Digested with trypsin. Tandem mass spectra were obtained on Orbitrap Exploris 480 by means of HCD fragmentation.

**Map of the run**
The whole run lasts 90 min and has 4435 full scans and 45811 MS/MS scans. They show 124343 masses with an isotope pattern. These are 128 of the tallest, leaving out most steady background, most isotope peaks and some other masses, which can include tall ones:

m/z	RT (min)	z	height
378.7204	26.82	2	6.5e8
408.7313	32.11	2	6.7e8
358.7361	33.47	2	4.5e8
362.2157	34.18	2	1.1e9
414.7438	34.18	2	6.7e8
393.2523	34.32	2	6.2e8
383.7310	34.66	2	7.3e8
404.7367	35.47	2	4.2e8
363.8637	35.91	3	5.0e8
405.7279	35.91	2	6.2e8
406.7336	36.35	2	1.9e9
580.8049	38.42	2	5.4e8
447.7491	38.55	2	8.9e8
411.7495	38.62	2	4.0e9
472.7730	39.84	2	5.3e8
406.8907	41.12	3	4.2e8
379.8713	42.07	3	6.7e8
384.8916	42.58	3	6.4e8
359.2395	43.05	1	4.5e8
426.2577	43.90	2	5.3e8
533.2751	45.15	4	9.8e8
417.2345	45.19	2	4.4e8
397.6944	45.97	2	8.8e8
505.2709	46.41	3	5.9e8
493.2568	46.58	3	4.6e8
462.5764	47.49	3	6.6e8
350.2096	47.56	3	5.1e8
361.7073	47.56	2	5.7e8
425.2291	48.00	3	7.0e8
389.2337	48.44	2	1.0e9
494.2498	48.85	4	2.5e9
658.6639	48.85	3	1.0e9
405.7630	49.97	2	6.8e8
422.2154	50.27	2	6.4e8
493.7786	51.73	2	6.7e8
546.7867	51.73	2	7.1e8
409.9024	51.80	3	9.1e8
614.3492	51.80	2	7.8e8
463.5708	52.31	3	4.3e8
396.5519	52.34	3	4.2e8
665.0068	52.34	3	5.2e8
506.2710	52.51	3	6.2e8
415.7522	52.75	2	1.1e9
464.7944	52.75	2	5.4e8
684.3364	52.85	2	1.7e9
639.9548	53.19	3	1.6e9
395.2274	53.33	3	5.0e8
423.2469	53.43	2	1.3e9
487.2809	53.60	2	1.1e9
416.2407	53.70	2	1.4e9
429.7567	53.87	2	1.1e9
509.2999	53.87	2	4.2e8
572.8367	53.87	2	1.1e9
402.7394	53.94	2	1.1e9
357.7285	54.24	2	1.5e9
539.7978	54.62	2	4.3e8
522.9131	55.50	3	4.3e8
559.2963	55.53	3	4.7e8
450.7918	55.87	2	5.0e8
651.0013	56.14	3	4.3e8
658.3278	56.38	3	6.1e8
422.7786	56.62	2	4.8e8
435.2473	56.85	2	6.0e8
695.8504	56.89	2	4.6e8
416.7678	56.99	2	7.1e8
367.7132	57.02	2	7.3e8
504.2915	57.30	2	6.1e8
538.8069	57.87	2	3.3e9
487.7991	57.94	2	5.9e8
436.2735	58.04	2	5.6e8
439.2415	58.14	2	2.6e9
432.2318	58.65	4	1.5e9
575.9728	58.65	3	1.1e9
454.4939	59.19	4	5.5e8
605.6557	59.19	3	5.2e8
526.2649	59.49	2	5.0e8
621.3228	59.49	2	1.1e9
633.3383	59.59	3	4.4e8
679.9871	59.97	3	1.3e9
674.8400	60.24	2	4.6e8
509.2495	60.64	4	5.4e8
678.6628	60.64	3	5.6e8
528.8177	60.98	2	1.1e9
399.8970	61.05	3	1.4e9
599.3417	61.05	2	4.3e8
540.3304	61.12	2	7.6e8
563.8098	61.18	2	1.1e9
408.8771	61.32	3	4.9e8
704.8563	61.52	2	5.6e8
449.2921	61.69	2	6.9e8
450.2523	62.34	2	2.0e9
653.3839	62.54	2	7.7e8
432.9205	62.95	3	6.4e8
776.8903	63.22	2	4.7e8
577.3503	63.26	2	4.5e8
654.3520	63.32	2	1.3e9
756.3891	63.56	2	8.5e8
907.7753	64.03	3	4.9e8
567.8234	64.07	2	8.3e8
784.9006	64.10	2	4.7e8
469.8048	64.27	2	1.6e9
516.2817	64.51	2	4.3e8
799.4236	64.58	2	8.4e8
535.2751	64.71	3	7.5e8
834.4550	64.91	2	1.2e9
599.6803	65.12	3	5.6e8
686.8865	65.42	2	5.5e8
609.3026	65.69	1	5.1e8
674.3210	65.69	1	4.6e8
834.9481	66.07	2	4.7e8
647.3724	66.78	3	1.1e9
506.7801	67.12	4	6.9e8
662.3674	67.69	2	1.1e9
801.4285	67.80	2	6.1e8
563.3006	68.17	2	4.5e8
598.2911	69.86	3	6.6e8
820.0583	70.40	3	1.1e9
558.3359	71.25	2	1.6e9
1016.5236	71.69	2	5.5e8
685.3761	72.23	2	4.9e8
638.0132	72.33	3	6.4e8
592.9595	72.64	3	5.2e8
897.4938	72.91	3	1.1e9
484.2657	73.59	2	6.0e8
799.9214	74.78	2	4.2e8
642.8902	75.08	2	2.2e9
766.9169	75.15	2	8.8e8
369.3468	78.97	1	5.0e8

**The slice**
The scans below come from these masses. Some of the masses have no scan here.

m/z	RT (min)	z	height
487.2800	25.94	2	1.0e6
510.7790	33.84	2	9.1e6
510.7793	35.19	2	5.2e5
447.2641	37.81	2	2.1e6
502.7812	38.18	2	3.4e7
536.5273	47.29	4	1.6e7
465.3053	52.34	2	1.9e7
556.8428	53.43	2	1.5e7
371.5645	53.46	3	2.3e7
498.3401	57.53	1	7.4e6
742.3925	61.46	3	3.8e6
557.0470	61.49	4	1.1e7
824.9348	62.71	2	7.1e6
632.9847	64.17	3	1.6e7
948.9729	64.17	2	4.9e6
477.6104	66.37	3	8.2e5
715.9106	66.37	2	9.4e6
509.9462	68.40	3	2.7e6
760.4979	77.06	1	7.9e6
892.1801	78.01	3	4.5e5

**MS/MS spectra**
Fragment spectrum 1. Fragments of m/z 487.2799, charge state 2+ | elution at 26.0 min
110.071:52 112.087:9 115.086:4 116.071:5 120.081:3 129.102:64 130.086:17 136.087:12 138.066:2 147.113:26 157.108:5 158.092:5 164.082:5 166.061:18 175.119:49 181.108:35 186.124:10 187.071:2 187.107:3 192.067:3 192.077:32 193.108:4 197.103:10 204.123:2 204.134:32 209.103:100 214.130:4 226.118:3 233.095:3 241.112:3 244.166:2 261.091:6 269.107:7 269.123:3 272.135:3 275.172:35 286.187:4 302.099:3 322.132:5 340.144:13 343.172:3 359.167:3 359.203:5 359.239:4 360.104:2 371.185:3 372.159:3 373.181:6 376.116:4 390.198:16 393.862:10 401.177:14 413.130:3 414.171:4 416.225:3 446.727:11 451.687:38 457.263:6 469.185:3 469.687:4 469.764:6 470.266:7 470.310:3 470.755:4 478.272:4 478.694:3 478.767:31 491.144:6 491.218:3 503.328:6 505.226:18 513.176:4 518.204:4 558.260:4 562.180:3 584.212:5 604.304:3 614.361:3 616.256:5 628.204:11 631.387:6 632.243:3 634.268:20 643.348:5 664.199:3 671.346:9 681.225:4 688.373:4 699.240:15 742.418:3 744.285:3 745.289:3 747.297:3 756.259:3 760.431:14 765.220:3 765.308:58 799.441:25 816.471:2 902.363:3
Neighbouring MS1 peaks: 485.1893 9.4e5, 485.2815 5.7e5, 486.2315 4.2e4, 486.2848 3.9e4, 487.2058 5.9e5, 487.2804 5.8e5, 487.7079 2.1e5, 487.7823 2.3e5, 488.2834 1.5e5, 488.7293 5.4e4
Proposed sequence: GREQSLKR (0.99)
Assignments: y1 (175.119), precursor-NH3++ (478.767), b7 (799.441), y6 (760.431), b2-NH3 (197.103), b6 (671.346), imm(R-NH3) (112.087), y5 (631.387), y4 (503.328), a6 (643.348), y1-NH3 (158.092), y1-H2O (157.108), precursor-H2O++ (478.272), b5 (558.260), y2-NH3 (286.187), b2 (214.130), y5-NH3 (614.361), y6-H2O (742.418), b3 (343.172)
Probable second peptide in the scan: AHMEDDAGK (2+, m/z 487.21): y1 (147.113), y2 (204.134), b2 (209.103), y3 (275.172), b3 (340.144), y4 (390.198), b4 (469.185), y5 (505.226), b5 (584.212), y6 (634.268), b6 (699.240), y7 (765.308), y8 (902.363)

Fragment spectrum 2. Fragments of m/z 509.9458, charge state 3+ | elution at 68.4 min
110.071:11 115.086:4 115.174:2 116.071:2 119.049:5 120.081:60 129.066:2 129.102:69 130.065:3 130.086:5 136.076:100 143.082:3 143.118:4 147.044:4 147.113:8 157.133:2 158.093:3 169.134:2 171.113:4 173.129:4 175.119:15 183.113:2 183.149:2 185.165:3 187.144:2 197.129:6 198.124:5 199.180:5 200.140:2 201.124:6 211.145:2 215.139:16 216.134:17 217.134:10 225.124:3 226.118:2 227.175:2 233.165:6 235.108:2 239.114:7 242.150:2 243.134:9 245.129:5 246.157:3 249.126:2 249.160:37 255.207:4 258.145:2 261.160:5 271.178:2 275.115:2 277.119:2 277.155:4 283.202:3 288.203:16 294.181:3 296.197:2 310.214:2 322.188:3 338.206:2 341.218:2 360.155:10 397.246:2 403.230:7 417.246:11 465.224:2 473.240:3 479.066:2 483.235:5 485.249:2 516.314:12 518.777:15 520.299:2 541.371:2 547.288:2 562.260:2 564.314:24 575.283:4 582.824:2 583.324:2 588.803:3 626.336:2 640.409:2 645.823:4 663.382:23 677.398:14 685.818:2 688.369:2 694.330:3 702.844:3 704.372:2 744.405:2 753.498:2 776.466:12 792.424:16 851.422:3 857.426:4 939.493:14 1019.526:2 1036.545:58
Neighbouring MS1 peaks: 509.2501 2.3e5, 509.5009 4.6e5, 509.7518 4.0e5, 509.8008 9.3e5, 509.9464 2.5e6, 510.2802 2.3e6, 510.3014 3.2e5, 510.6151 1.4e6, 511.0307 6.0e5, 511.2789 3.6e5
Proposed sequence: YISKPFDLFELR (0.99)
Assignments: imm(Y) (136.076), imm(F) (120.081), y8 (1036.545), a2 (249.160), y4 (564.314), int SK (216.134), int EL-CO (215.139), y6 (792.424), y2 (288.203), y8++ (518.777), y1 (175.119), y5 (677.398), y7 (939.493), y3 (417.246), int PFD (360.155), int PF-CO (217.134), int EL (243.134), int IS (201.124), int LF-CO (233.165), int SK-H2O (198.124), int LF (261.160), int PF (245.129), int IS-CO (173.129), b2 (277.155), int PFDL (473.240), y1-NH3 (158.093), int EL-H2O (225.124), b7 (851.422), y10++ (626.336), y9++ M+1 (583.324), y8-NH3 (1019.526), y2-NH3 (271.178), int FE (277.119), y9++ (582.824), int IS-H2O (183.113), y4-NH3 (547.288)

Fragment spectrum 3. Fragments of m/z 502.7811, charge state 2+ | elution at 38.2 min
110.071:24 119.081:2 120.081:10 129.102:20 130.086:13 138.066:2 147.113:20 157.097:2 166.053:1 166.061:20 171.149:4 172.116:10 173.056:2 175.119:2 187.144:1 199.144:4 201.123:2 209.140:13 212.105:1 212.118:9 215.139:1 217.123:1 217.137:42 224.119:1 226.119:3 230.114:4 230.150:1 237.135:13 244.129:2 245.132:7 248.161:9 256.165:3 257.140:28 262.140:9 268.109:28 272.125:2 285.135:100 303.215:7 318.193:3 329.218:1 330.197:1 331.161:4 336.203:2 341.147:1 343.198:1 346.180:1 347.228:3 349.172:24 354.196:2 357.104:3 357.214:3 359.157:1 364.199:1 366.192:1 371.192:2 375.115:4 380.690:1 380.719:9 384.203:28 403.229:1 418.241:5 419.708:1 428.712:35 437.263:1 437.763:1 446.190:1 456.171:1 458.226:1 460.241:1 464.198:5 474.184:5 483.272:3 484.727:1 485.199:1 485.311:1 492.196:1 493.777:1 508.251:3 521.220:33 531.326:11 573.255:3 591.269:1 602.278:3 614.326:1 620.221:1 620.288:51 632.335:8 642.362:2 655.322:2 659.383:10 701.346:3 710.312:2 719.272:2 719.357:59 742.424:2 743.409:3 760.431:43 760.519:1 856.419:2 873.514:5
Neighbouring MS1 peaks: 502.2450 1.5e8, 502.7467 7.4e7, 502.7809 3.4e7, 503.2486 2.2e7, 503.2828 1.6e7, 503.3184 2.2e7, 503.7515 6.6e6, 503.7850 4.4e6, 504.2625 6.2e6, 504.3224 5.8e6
Proposed sequence: MITQIDRK (0.99)
Assignments: y6 (760.431), a2 (217.137), y1 (147.113), y1-H2O (129.102), y1-NH3 (130.086), y4 (531.326), y5 (659.383), y6++ (380.719), b2 (245.132), y2 (303.215), y7 (873.514), y3 (418.241), y6-NH3 (743.409), y6-H2O (742.424), y5-NH3 (642.362), y7++ M+1 (437.763), y7++ (437.263), int TQID (458.226), y5++ (330.197), int ITQ (343.198), precursor-H2O++ (493.777), b3 (346.180)
Probable second peptide in the scan: FHVVGDSDK (2+, m/z 502.25): y2 (262.140), b2 (285.135), y3 (349.172), b3 (384.203), y4 (464.198), b4 (483.272), y5 (521.220), y6 (620.288), b6 (655.322), y7 (719.357), y8 (856.419)

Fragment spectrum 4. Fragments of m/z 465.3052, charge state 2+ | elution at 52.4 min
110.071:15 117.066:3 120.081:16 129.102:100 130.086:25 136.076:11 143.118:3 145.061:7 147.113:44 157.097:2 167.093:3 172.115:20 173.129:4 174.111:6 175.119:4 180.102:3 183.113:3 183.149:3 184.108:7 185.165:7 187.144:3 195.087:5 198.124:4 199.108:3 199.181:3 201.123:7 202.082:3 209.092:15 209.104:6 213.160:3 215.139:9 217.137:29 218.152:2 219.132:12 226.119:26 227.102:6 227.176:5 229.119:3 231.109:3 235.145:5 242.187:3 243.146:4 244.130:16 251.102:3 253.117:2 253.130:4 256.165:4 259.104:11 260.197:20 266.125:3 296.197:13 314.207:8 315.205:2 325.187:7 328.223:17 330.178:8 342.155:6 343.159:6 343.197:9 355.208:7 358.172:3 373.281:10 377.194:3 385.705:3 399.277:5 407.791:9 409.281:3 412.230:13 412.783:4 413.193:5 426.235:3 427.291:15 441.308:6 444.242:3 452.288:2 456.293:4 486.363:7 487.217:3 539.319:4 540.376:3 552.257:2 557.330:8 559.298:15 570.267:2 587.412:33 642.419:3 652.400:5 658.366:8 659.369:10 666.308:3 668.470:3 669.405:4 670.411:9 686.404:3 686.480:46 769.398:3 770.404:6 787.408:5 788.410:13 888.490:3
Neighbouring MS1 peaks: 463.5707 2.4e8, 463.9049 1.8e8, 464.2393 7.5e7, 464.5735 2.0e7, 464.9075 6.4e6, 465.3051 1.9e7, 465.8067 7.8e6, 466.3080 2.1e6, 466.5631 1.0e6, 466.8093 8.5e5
Proposed sequence: DKVTLLIK (0.99)
Assignments: y1-H2O (129.102), y6 (686.480), y1 (147.113), y5 (587.412), b2-H2O (226.119), y1-NH3 (130.086), y2 (260.197), int TLL (328.223), b2 (244.130), int VTLL (427.291), int VTL-H2O (296.197), y3 (373.281), b6 (670.411), y7++ (407.791), b3 (343.197), int VTL (314.207), b5 (557.330), b3-H2O (325.187), y4 (486.363), int TLLI (441.308), b2-NH3 (227.102), b6-H2O (652.400), y7-NH3++ (399.277), b5-H2O (539.319), b4 (444.242), y6-H2O (668.470), b4-H2O (426.235), y2-H2O (242.187), a6 (642.419), a3 (315.205)

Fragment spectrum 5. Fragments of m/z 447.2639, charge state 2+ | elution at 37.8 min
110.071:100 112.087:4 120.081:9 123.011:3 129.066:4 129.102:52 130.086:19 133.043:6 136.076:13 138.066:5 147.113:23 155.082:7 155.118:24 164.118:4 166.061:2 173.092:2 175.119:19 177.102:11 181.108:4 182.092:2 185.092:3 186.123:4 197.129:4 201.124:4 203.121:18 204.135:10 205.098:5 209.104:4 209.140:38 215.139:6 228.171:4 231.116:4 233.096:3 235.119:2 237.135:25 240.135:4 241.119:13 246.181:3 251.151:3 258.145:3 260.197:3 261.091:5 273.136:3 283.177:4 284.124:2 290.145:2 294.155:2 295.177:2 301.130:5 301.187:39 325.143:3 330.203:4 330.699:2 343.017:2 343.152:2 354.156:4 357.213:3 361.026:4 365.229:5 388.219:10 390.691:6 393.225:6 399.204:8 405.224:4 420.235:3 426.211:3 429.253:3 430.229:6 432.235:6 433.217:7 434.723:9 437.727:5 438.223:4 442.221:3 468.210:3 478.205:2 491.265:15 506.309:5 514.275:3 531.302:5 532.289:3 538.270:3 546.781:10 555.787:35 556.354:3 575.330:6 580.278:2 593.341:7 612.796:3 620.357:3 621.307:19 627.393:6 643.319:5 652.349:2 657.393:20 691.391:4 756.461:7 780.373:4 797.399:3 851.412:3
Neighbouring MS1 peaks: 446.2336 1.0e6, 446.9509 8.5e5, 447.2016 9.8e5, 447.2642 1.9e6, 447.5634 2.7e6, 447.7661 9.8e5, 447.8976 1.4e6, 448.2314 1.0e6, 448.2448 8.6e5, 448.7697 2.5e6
Proposed sequence: HVGVLSPGK (0.99)
Assignments: imm(H) (110.071), y1-H2O (129.102), y3 (301.187), a2 (209.140), b2 (237.135), y1 (147.113), y7 (657.393), y1-NH3 (130.086), y2 (204.135), y4 (388.219), y8 (756.461), b6 (593.341), b6-H2O (575.330), b4 (393.225), b5 (506.309), a4 (365.229), y3-H2O (283.177), y2-H2O (186.123), int GVLS (357.213), b3 (294.155)

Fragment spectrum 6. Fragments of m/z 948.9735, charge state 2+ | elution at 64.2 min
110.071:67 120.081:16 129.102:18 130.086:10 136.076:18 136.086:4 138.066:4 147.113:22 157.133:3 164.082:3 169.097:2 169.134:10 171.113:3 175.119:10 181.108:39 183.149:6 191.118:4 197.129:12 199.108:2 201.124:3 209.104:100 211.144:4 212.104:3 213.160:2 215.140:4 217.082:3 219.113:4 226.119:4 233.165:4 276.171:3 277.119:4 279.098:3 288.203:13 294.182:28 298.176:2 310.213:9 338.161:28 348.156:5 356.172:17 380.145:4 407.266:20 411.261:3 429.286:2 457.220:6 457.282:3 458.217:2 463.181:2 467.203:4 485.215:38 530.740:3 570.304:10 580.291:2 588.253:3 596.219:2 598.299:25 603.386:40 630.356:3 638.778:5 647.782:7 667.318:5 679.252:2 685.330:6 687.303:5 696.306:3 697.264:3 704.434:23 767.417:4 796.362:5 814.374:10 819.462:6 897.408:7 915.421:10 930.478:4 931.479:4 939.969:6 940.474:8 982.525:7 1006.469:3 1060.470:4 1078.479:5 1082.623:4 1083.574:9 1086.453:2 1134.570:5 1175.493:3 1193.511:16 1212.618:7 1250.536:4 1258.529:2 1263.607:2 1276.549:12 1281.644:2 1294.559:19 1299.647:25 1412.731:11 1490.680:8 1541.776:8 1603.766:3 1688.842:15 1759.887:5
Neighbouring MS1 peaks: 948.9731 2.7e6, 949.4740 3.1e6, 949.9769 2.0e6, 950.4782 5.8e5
Proposed sequence: HAFEISETYDTPVLFK (0.99)
Assignments: b2 (209.104), imm(H) (110.071), y5 (603.386), a2 (181.108), b4 (485.215), y2 (294.182), b3-H2O (338.161), y11 (1299.647), b5 (598.299), y6 (704.434), y1 (147.113), y3 (407.266), b11 (1294.559), imm(Y) (136.076), y1-H2O (129.102), b3 (356.172), imm(F) (120.081), b10 (1193.511), y14 (1688.842), b11-H2O (1276.549), int PV (197.129), y12 (1412.731), int PV-CO (169.134), b7 (814.374), b8 (915.421), y1-NH3 (130.086), a5 (570.304), int PVL (310.213), y9 (1083.574), b13 (1490.680), y13 (1541.776), precursor-H2O++ M+1 (940.474), b11++ (647.782), y10 (1212.618), b8-H2O (897.408), y8 (982.525), y7 (819.462), a4 (457.220), b6 (685.330), precursor-H2O++ (939.969), b9 (1078.479), b11-H2O++ (638.778), b7-H2O (796.362), int AFE (348.156), y15 (1759.887), b12-H2O++ (687.303), b6-H2O (667.318), b9-H2O (1060.470), int AF (219.113), b4-H2O (467.203), int TYD (380.145), int FE (277.119), int AF-CO (191.118), int SE (217.082), y2-H2O (276.171), b14 (1603.766), int PVLF (457.282), int IS (201.124), b10-H2O (1175.493), int YD (279.098), b12++ (696.306), int TP-CO (171.113), int TPVL (411.261), b10-H2O++ (588.253), b9-H2O++ (530.740), int TPV (298.176), int VL (213.160), b8++ (458.217), y11-H2O (1281.644), int TP (199.108), b5-H2O (580.291)

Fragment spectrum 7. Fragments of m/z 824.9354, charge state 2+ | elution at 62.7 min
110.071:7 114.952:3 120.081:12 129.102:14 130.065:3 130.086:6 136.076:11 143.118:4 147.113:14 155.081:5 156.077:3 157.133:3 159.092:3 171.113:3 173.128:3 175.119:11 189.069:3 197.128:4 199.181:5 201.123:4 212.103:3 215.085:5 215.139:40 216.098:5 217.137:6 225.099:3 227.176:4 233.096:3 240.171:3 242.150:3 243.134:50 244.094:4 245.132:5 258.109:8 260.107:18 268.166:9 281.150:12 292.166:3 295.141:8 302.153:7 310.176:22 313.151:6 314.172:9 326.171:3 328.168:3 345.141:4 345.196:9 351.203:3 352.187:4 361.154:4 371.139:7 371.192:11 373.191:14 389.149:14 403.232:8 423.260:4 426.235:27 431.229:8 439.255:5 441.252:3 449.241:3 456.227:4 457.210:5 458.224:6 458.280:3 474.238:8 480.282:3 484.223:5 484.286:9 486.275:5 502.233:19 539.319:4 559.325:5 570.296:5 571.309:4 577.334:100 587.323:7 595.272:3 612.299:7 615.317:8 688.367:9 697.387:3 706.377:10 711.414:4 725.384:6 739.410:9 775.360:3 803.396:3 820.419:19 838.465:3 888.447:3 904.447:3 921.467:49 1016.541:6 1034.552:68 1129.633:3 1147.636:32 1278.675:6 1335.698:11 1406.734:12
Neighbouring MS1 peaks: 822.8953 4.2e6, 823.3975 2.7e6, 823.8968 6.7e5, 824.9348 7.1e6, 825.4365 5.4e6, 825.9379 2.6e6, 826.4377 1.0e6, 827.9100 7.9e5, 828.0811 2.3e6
Proposed sequence: LEAGMILTNEPGIYK (0.99)
Assignments: y5 (577.334), y9 (1034.552), b2 (243.134), y8 (921.467), a2 (215.139), y10 (1147.636), y2 (310.176), y7 (820.419), b5 (502.233), int AGM (260.107), y1-H2O (129.102), int EAGM (389.149), int AGMI (373.191), y1 (147.113), y13 (1406.734), imm(Y) (136.076), y12 (1335.698), b4 (371.192), y6 (706.377), b3 (314.172), y6-H2O (688.367), int PGI (268.166), a5 (474.238), int EAG (258.109), b6 (615.317), int PGIY (431.229), int GMI (302.153), a6 (587.323), int MI-CO (217.137), y1-NH3 (130.086), y11 (1278.675), int LTNE (458.224), y9-H2O (1016.541), b5-H2O (484.223), int TN (216.098), int MI (245.132), int PG (155.081), int IL-CO (199.181), int IL (227.176), int NE (244.094), int GI-CO (143.118), y3 (423.260), int TNE (345.141), int GI (171.113), y4 (480.282), y8-NH3 (904.447), int GM (189.069), y10-H2O (1129.633), y2-H2O (292.166), y7-NH3 (803.396)

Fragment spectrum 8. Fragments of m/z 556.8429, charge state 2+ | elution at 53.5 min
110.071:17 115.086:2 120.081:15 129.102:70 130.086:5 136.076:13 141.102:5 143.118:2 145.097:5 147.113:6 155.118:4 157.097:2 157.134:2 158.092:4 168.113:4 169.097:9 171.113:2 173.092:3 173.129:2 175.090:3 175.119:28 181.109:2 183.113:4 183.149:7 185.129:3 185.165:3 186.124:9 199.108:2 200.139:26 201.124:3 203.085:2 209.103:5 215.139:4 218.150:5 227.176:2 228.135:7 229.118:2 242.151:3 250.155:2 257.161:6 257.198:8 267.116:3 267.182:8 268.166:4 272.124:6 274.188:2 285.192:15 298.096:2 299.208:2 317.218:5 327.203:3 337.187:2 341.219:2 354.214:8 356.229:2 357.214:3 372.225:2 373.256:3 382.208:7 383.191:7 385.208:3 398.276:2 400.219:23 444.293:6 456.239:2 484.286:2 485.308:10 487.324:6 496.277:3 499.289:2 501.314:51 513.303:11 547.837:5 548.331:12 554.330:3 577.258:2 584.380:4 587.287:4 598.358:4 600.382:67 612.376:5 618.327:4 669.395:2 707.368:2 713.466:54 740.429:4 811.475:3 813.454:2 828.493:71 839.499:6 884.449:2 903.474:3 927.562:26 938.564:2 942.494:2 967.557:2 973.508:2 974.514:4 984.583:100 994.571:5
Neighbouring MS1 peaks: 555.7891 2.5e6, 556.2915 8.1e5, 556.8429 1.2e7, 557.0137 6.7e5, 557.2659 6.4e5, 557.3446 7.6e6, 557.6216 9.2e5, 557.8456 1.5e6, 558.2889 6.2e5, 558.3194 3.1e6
Proposed sequence: KGVDIVGAVVR (0.99)
Assignments: y10 (984.583), y8 (828.493), int GV-CO (129.102), y6 (600.382), y7 (713.466), y5 (501.314), y1 (175.119), y9 (927.562), b4 (400.219), b3 (285.192), precursor-NH3++ (548.331), b5 (513.303), a5 (485.308), b2 (186.124), b2-NH3 (169.097), b3-H2O (267.182), a3 (257.198), b4-NH3 (383.191), b4-H2O (382.208), int VGA (228.135), int GVD (272.124), b9 (839.499), y2-NH3 (257.161), y4 (444.293), b6 (612.376), precursor-H2O++ (547.837), y1-NH3 (158.092), a6 (584.380), b3-NH3 (268.166), b2-H2O (168.113), b8 (740.429), int DI-CO (201.124), int VGAV (327.203), int GVDI (385.208), b5-NH3 (496.277), y3 (373.256), y2 (274.188), int GV (157.097), int AV-CO (143.118), a4 (372.225), y5-NH3 (484.286), int AV (171.113), y3-NH3 (356.229), b7 (669.395), int DI (229.118), b10 (938.564), y10-NH3 (967.557), int IVGA (341.219)

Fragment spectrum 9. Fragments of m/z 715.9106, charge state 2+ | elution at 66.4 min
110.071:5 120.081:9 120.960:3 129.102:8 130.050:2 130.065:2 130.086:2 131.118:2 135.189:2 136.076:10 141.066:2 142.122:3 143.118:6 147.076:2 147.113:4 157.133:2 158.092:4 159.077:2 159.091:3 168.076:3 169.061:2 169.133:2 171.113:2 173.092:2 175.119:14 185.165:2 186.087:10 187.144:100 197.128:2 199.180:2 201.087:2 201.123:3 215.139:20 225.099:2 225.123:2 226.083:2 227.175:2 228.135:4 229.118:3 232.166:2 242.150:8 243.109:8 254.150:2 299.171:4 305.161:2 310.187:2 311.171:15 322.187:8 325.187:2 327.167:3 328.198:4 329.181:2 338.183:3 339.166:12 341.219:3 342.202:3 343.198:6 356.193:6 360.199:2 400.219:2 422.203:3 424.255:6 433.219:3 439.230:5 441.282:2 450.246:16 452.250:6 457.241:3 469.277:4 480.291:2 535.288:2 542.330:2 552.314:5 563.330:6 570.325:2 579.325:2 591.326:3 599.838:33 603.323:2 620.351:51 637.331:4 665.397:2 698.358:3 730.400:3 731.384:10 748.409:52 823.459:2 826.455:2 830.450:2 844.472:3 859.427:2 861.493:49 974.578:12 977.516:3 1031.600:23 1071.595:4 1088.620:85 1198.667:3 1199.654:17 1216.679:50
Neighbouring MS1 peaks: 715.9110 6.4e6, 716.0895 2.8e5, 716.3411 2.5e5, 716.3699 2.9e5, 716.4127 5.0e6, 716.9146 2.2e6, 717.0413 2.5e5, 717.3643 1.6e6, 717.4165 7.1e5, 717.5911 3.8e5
Proposed sequence: TIQGGLLQGIQFR (0.99)
Assignments: a2 (187.144), y10 (1088.620), y6 (748.409), y5 (620.351), y11 (1216.679), y7 (861.493), y9 (1031.600), b2 (215.139), y11-NH3 (1199.654), y3 (450.246), y1 (175.119), y8 (974.578), y6-NH3 (731.384), int QG (186.087), imm(F) (120.081), y2 (322.187), int QGG (243.109), int IQ (242.150), int IQGG (356.193), b3 (343.198), y4 (563.330), int GL-CO (143.118), b5-H2O (439.230), b6-H2O (552.314), int GGL (228.135), int IQG (299.171), y1-NH3 (158.092), y10-NH3 (1071.595), y3-NH3 (433.219), b5 (457.241), y7-NH3 (844.472), int GGLL (341.219), b2-H2O (197.128), a6 (542.330), b6 (570.325), int LL-CO (199.180), y2-NH3 (305.161), int GL (171.113), b3-H2O (325.187), y5-NH3 (603.323), b4 (400.219), int LL (227.175)

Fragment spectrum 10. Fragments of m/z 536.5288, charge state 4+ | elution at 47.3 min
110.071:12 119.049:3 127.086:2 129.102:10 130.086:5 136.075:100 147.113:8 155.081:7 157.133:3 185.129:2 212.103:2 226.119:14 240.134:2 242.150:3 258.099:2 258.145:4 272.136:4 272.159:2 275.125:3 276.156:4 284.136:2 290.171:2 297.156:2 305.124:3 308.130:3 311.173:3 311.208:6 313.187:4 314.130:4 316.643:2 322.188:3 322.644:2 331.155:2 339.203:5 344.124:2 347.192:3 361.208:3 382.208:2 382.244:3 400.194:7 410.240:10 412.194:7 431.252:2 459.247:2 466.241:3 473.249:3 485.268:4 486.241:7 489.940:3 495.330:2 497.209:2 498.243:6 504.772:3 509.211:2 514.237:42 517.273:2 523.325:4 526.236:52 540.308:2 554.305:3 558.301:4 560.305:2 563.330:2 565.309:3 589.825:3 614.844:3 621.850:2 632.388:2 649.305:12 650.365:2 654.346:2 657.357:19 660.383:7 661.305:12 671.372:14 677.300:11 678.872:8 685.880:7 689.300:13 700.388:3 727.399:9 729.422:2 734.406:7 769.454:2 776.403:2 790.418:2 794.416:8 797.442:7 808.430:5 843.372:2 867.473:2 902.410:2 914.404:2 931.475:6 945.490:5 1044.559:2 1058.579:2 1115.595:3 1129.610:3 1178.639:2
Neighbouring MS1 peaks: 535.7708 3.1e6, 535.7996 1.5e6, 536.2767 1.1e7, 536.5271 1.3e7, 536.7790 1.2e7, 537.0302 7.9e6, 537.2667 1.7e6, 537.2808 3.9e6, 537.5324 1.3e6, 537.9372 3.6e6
Proposed sequence: not identified

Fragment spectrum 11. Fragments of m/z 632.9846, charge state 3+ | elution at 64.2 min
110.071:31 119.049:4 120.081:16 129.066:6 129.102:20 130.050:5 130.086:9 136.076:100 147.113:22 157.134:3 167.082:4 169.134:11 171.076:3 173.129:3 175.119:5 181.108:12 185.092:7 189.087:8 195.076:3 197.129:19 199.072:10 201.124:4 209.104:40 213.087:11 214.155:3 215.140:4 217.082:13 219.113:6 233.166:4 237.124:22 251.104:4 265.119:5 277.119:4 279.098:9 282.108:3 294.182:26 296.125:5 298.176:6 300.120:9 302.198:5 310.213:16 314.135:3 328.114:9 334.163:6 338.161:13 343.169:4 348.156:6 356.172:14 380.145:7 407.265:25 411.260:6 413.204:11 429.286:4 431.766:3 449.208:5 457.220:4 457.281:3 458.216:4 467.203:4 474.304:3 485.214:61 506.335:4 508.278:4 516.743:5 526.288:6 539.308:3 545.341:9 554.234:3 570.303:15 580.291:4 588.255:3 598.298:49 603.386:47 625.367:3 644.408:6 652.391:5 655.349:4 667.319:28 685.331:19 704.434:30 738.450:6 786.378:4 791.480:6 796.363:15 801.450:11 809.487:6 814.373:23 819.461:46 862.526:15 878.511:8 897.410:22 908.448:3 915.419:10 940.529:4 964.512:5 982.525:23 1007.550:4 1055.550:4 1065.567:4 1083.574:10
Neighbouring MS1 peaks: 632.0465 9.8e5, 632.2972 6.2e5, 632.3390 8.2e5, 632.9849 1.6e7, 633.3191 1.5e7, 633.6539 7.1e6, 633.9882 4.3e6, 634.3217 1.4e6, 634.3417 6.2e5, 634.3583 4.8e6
The same neutral mass as scan 6, in a different charge state and at about the same time. Shared peaks include that scan's y1, y2, y3, y5, y6, y7, y8 and y9.
Proposed sequence: HAFEISETYDTPVLFK (0.99)
Assignments: imm(Y) (136.076), b4 (485.214), b5 (598.298), y5 (603.386), y7 (819.461), b2 (209.104), imm(H) (110.071), y6 (704.434), b6-H2O (667.319), y2 (294.182), y3 (407.265), b7 (814.373), y8 (982.525), y1 (147.113), int TY-CO (237.124), b8-H2O (897.410), y1-H2O (129.102), b6 (685.331), int PV (197.129), imm(F) (120.081), int PVL (310.213), b7-H2O (796.363), a5 (570.303), b3 (356.172), b3-H2O (338.161), int SE (217.082), a2 (181.108), int DTPV (413.204), int PV-CO (169.134), y7-H2O (801.450), b8 (915.419), y9 (1083.574), int SE-H2O (199.072), y1-NH3 (130.086), int YD (279.098), int SE-CO (189.087), int TYD (380.145), b6-H2O++ (334.163), int TPV (298.176), int AFE (348.156), int AF (219.113), int TPVL (411.260), y8-H2O (964.512), b8-H2O++ (449.208), int TY (265.119), y5++ (302.198), int DTP-H2O (296.125), b5-H2O (580.291), a7 (786.378), y4 (506.335), b4-H2O (467.203), a4 (457.220), b8++ (458.216), int IS (201.124), b6++ (343.169), y9-H2O (1065.567), int FE (277.119), int YD-CO (251.104), int PVLF (457.281), b10-H2O++ (588.255), int IS-CO (173.129), int DTP (314.135)

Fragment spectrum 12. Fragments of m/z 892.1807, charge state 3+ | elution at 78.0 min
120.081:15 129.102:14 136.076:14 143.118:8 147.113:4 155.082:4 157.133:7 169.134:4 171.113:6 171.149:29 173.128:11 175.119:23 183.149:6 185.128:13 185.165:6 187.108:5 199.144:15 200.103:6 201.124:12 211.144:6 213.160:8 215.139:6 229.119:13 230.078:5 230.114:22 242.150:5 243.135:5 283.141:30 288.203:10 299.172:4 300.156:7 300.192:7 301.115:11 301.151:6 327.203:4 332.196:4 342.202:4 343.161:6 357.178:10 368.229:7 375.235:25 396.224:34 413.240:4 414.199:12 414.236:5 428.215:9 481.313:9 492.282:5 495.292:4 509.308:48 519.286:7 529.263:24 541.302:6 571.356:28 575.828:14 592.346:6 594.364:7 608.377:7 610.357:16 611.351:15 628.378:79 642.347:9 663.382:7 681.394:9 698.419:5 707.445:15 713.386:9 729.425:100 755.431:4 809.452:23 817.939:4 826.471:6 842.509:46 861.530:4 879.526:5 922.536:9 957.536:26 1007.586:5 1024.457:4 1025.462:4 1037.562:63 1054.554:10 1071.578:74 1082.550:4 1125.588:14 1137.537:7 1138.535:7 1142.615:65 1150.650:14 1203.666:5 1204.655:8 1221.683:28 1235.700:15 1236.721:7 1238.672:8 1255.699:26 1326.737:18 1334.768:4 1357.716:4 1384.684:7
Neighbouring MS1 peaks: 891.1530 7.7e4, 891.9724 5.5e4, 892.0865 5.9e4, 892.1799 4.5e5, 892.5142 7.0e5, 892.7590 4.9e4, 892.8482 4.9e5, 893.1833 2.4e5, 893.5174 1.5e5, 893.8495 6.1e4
Proposed sequence: VVPGQLITAQLDLALANDITGPVSIR (0.99)
Assignments: y7 (729.425), y6 (628.378), y10 (1071.578), y11 (1142.615), int PGQLI (509.308), y8 (842.509), int PGQL (396.224), int PGQ (283.141), a2 (171.149), y5 (571.356), y12 (1255.699), y9 (957.536), y3 (375.235), y1 (175.119), y13 (1326.737), int PGQLIT (610.357), b2 (199.144), b12 (1235.700), b7 (707.445), y6-NH3 (611.351), y11-NH3 (1125.588), int LD (229.119), int LA (185.128), int SI (201.124), int LAND (414.199), int AND (301.115), int SI-CO (173.128), y2 (288.203), int QLD (357.178), y10-NH3 (1054.554), int AQLD (428.215), int LA-CO (157.133), int VSI (300.192), int DLA (300.156), b6 (594.364), int TAQ (301.151), int IT (215.139), int AQ (200.103), int NDI (343.161), int ITAQ (414.236), b9 (879.526), b10 (1007.586), int ND (230.078), int VS (187.108), int QL (242.150), int GQL (299.172), int LDLA (413.240), int LDL (342.202), int PG (155.082)

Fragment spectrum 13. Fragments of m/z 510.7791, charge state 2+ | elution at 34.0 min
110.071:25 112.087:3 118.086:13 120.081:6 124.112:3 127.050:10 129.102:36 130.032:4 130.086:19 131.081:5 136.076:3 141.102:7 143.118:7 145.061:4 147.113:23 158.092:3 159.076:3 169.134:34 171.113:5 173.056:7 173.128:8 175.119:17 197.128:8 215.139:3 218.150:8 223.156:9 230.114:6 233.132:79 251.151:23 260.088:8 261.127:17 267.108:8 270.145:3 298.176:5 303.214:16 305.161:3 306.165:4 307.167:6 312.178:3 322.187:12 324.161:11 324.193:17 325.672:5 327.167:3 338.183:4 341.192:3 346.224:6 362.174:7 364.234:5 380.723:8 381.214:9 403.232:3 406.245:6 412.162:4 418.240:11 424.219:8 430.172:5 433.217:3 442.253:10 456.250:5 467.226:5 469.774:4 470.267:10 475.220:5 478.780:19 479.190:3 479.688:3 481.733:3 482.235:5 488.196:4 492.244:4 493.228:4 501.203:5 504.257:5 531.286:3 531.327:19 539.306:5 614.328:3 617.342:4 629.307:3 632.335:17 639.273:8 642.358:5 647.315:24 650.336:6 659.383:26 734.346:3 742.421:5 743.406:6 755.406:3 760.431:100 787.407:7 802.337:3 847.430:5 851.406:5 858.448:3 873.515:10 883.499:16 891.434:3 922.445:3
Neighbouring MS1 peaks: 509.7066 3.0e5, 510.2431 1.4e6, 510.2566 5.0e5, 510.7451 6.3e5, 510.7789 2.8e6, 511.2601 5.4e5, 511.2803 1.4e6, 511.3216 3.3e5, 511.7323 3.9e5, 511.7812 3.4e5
Relative to scan 3, this peptide measures about 16.00 Da heavier. Recurring here: scan 3's y1, y2, y3, y4, y5, y6, y6++ and y7. Moved by the same mass: that scan's b2 to 261.127, b3 to 362.174.
Proposed sequence: M(ox)ITQIDRK (0.99)
Assignments: y6 (760.431), a2 (233.132), y1-H2O (129.102), y5 (659.383), y1 (147.113), y4 (531.327), precursor-CH4SO++ (478.780), y1-NH3 (130.086), b2 (261.127), y2 (303.214), y3 (418.240), y7 (873.515), y6++ (380.723), b2-CH4SO (197.128), b3 (362.174), y6-NH3 (743.406), y6-H2O (742.421), y5-NH3 (642.358), b3-CH4SO (298.176), imm(R-NH3) (112.087)

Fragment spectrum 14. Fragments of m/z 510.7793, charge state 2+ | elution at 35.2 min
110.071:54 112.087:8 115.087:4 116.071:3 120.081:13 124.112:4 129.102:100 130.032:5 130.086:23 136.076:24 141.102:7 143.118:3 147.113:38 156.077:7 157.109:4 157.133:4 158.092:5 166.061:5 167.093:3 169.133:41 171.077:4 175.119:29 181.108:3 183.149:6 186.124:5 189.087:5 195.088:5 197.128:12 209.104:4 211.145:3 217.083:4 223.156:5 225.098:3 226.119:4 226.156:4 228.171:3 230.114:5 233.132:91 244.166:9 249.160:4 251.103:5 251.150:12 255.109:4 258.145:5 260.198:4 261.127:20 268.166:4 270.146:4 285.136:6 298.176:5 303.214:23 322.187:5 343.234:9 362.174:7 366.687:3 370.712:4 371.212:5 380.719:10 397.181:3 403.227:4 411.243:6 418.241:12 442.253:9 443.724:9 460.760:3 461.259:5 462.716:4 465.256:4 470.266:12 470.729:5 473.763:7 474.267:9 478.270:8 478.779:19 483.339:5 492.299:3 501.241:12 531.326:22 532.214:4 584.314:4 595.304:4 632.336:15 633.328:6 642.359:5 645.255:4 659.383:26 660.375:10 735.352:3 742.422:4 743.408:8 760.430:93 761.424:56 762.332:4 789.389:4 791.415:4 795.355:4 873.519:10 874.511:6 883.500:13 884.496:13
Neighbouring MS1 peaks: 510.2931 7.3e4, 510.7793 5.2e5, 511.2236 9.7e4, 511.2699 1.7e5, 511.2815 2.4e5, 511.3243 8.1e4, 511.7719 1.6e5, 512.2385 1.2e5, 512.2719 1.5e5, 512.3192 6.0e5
Same precursor as scan 13. Shared peaks include that scan's y1, y2, y3, y4, y5, y6, y6++ and y7.
Proposed sequence: M(ox)ITQIDRK (0.99)
Assignments: y1-H2O (129.102), y6 (760.430), a2 (233.132), y1 (147.113), y5 (659.383), y2 (303.214), y1-NH3 (130.086), y4 (531.326), b2 (261.127), precursor-CH4SO++ (478.779), y3 (418.241), b2-CH4SO (197.128), y6++ (380.719), y7 (873.519), imm(R-NH3) (112.087), y6-NH3 (743.408), b3 (362.174), b3-CH4SO (298.176), y5-NH3 (642.359), y6-H2O (742.422)

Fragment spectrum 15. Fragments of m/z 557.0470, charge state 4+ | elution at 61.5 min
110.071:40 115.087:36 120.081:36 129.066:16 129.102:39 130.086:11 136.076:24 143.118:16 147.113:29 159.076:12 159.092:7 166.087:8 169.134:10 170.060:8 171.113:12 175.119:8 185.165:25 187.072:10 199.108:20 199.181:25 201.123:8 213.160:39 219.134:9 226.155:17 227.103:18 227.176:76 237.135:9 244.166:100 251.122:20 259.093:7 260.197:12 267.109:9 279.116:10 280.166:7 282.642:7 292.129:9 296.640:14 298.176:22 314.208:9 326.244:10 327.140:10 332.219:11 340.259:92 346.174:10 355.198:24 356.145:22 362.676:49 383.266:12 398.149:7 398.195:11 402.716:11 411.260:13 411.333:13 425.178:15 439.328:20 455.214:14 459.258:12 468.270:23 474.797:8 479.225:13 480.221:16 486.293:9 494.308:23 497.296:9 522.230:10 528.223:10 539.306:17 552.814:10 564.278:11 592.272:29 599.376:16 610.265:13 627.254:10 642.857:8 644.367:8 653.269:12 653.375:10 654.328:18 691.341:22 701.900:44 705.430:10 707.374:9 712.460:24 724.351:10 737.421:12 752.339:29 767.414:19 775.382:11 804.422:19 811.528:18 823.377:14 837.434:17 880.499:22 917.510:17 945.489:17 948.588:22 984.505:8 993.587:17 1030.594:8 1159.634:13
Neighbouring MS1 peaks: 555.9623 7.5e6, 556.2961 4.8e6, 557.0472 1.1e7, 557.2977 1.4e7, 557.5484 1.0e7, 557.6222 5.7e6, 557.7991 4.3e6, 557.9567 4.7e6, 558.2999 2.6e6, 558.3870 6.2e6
Proposed sequence: GTEHMPVAPEEVHVLLIEPK (0.99)
Assignments: y2 (244.166), int LLI (340.259), y12++ (701.900), imm(H) (110.071), y1-H2O (129.102), b7 (752.339), y1 (147.113), int PEEVH (592.272), y6 (712.460), y3-H2O (355.198), y12+++ (468.270), int PEE (356.145), y8 (948.588), int PEEVHV (691.341), int VLLI (439.328), y7 (811.528), y2-H2O (226.155), y5 (599.376), b4 (425.178), b8 (823.377), int PEEV (455.214), b6 (653.269), y13++ (737.421), b2 (159.076), y1-NH3 (130.086), int VLL (326.244), b6++ (327.140), y11++ (653.375), y4 (486.293), y8++ (474.797), y11-H2O++ (644.367), int EHM (398.149)

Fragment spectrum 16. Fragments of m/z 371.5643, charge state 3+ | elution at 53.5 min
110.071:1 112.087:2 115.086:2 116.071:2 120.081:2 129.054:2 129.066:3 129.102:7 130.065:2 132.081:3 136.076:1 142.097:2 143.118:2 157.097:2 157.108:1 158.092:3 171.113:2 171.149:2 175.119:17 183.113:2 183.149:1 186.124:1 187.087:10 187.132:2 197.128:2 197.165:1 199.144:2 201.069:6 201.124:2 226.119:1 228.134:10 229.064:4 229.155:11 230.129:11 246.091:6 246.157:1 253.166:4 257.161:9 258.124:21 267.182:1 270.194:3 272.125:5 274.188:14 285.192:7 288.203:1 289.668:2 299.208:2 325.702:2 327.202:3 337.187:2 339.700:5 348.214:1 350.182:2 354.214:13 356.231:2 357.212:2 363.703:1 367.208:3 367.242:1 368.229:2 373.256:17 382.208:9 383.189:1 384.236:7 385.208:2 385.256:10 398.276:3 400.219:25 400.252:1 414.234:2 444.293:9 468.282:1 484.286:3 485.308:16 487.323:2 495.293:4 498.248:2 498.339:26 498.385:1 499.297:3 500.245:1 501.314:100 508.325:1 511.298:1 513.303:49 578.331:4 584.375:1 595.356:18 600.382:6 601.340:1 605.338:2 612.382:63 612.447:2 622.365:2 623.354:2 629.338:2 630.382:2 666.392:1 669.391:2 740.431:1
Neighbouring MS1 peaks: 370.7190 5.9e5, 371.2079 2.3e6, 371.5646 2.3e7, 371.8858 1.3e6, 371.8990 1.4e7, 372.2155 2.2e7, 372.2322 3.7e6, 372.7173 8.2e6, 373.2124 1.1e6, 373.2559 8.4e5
Same neutral mass as scan 8, in a different charge state and at about the same time. Shared peaks include scan 8's b7, b8, y1, y2, y3, y4, y5 and y6.
Proposed sequence: KGVDIVGAVVR (0.99)
Assignments: y5 (501.314), b5 (513.303), b4 (400.219), y3 (373.256), y1 (175.119), a5 (485.308), y2 (274.188), int VGA (228.134), y4 (444.293), b4-H2O (382.208), y2-NH3 (257.161), b3 (285.192), int GV-CO (129.102), y6 (600.382), int GVD (272.125), b5-H2O (495.293), int GA (129.066), y1-NH3 (158.092), int VGAV (327.202), y5-NH3 (484.286), int GVDI (385.208), b7 (669.391), y3-NH3 (356.231), y3++ (187.132), imm(R-NH3) (112.087), int AV-CO (143.118), int AV (171.113), int VV-CO (171.149), int GV (157.097), int VV (199.144), y1-H2O (157.108), b2 (186.124), b3-H2O (267.182), b4-NH3 (383.189), b8 (740.431)

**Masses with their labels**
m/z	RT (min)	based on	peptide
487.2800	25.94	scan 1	GREQSLKR
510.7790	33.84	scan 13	M(ox)ITQIDRK
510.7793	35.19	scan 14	M(ox)ITQIDRK
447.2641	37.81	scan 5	HVGVLSPGK
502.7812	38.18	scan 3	MITQIDRK
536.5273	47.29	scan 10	unlabelled
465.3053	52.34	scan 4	DKVTLLIK
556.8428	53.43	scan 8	KGVDIVGAVVR
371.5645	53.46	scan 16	KGVDIVGAVVR
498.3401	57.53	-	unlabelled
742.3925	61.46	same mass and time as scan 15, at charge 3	GTEHMPVAPEEVHVLLIEPK
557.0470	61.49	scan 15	GTEHMPVAPEEVHVLLIEPK
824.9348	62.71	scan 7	LEAGMILTNEPGIYK
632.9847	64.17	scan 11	HAFEISETYDTPVLFK
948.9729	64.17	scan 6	HAFEISETYDTPVLFK
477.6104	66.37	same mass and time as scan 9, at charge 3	TIQGGLLQGIQFR
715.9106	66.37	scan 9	TIQGGLLQGIQFR
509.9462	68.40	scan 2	YISKPFDLFELR
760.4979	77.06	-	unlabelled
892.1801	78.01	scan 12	VVPGQLITAQLDLALANDITGPVSIR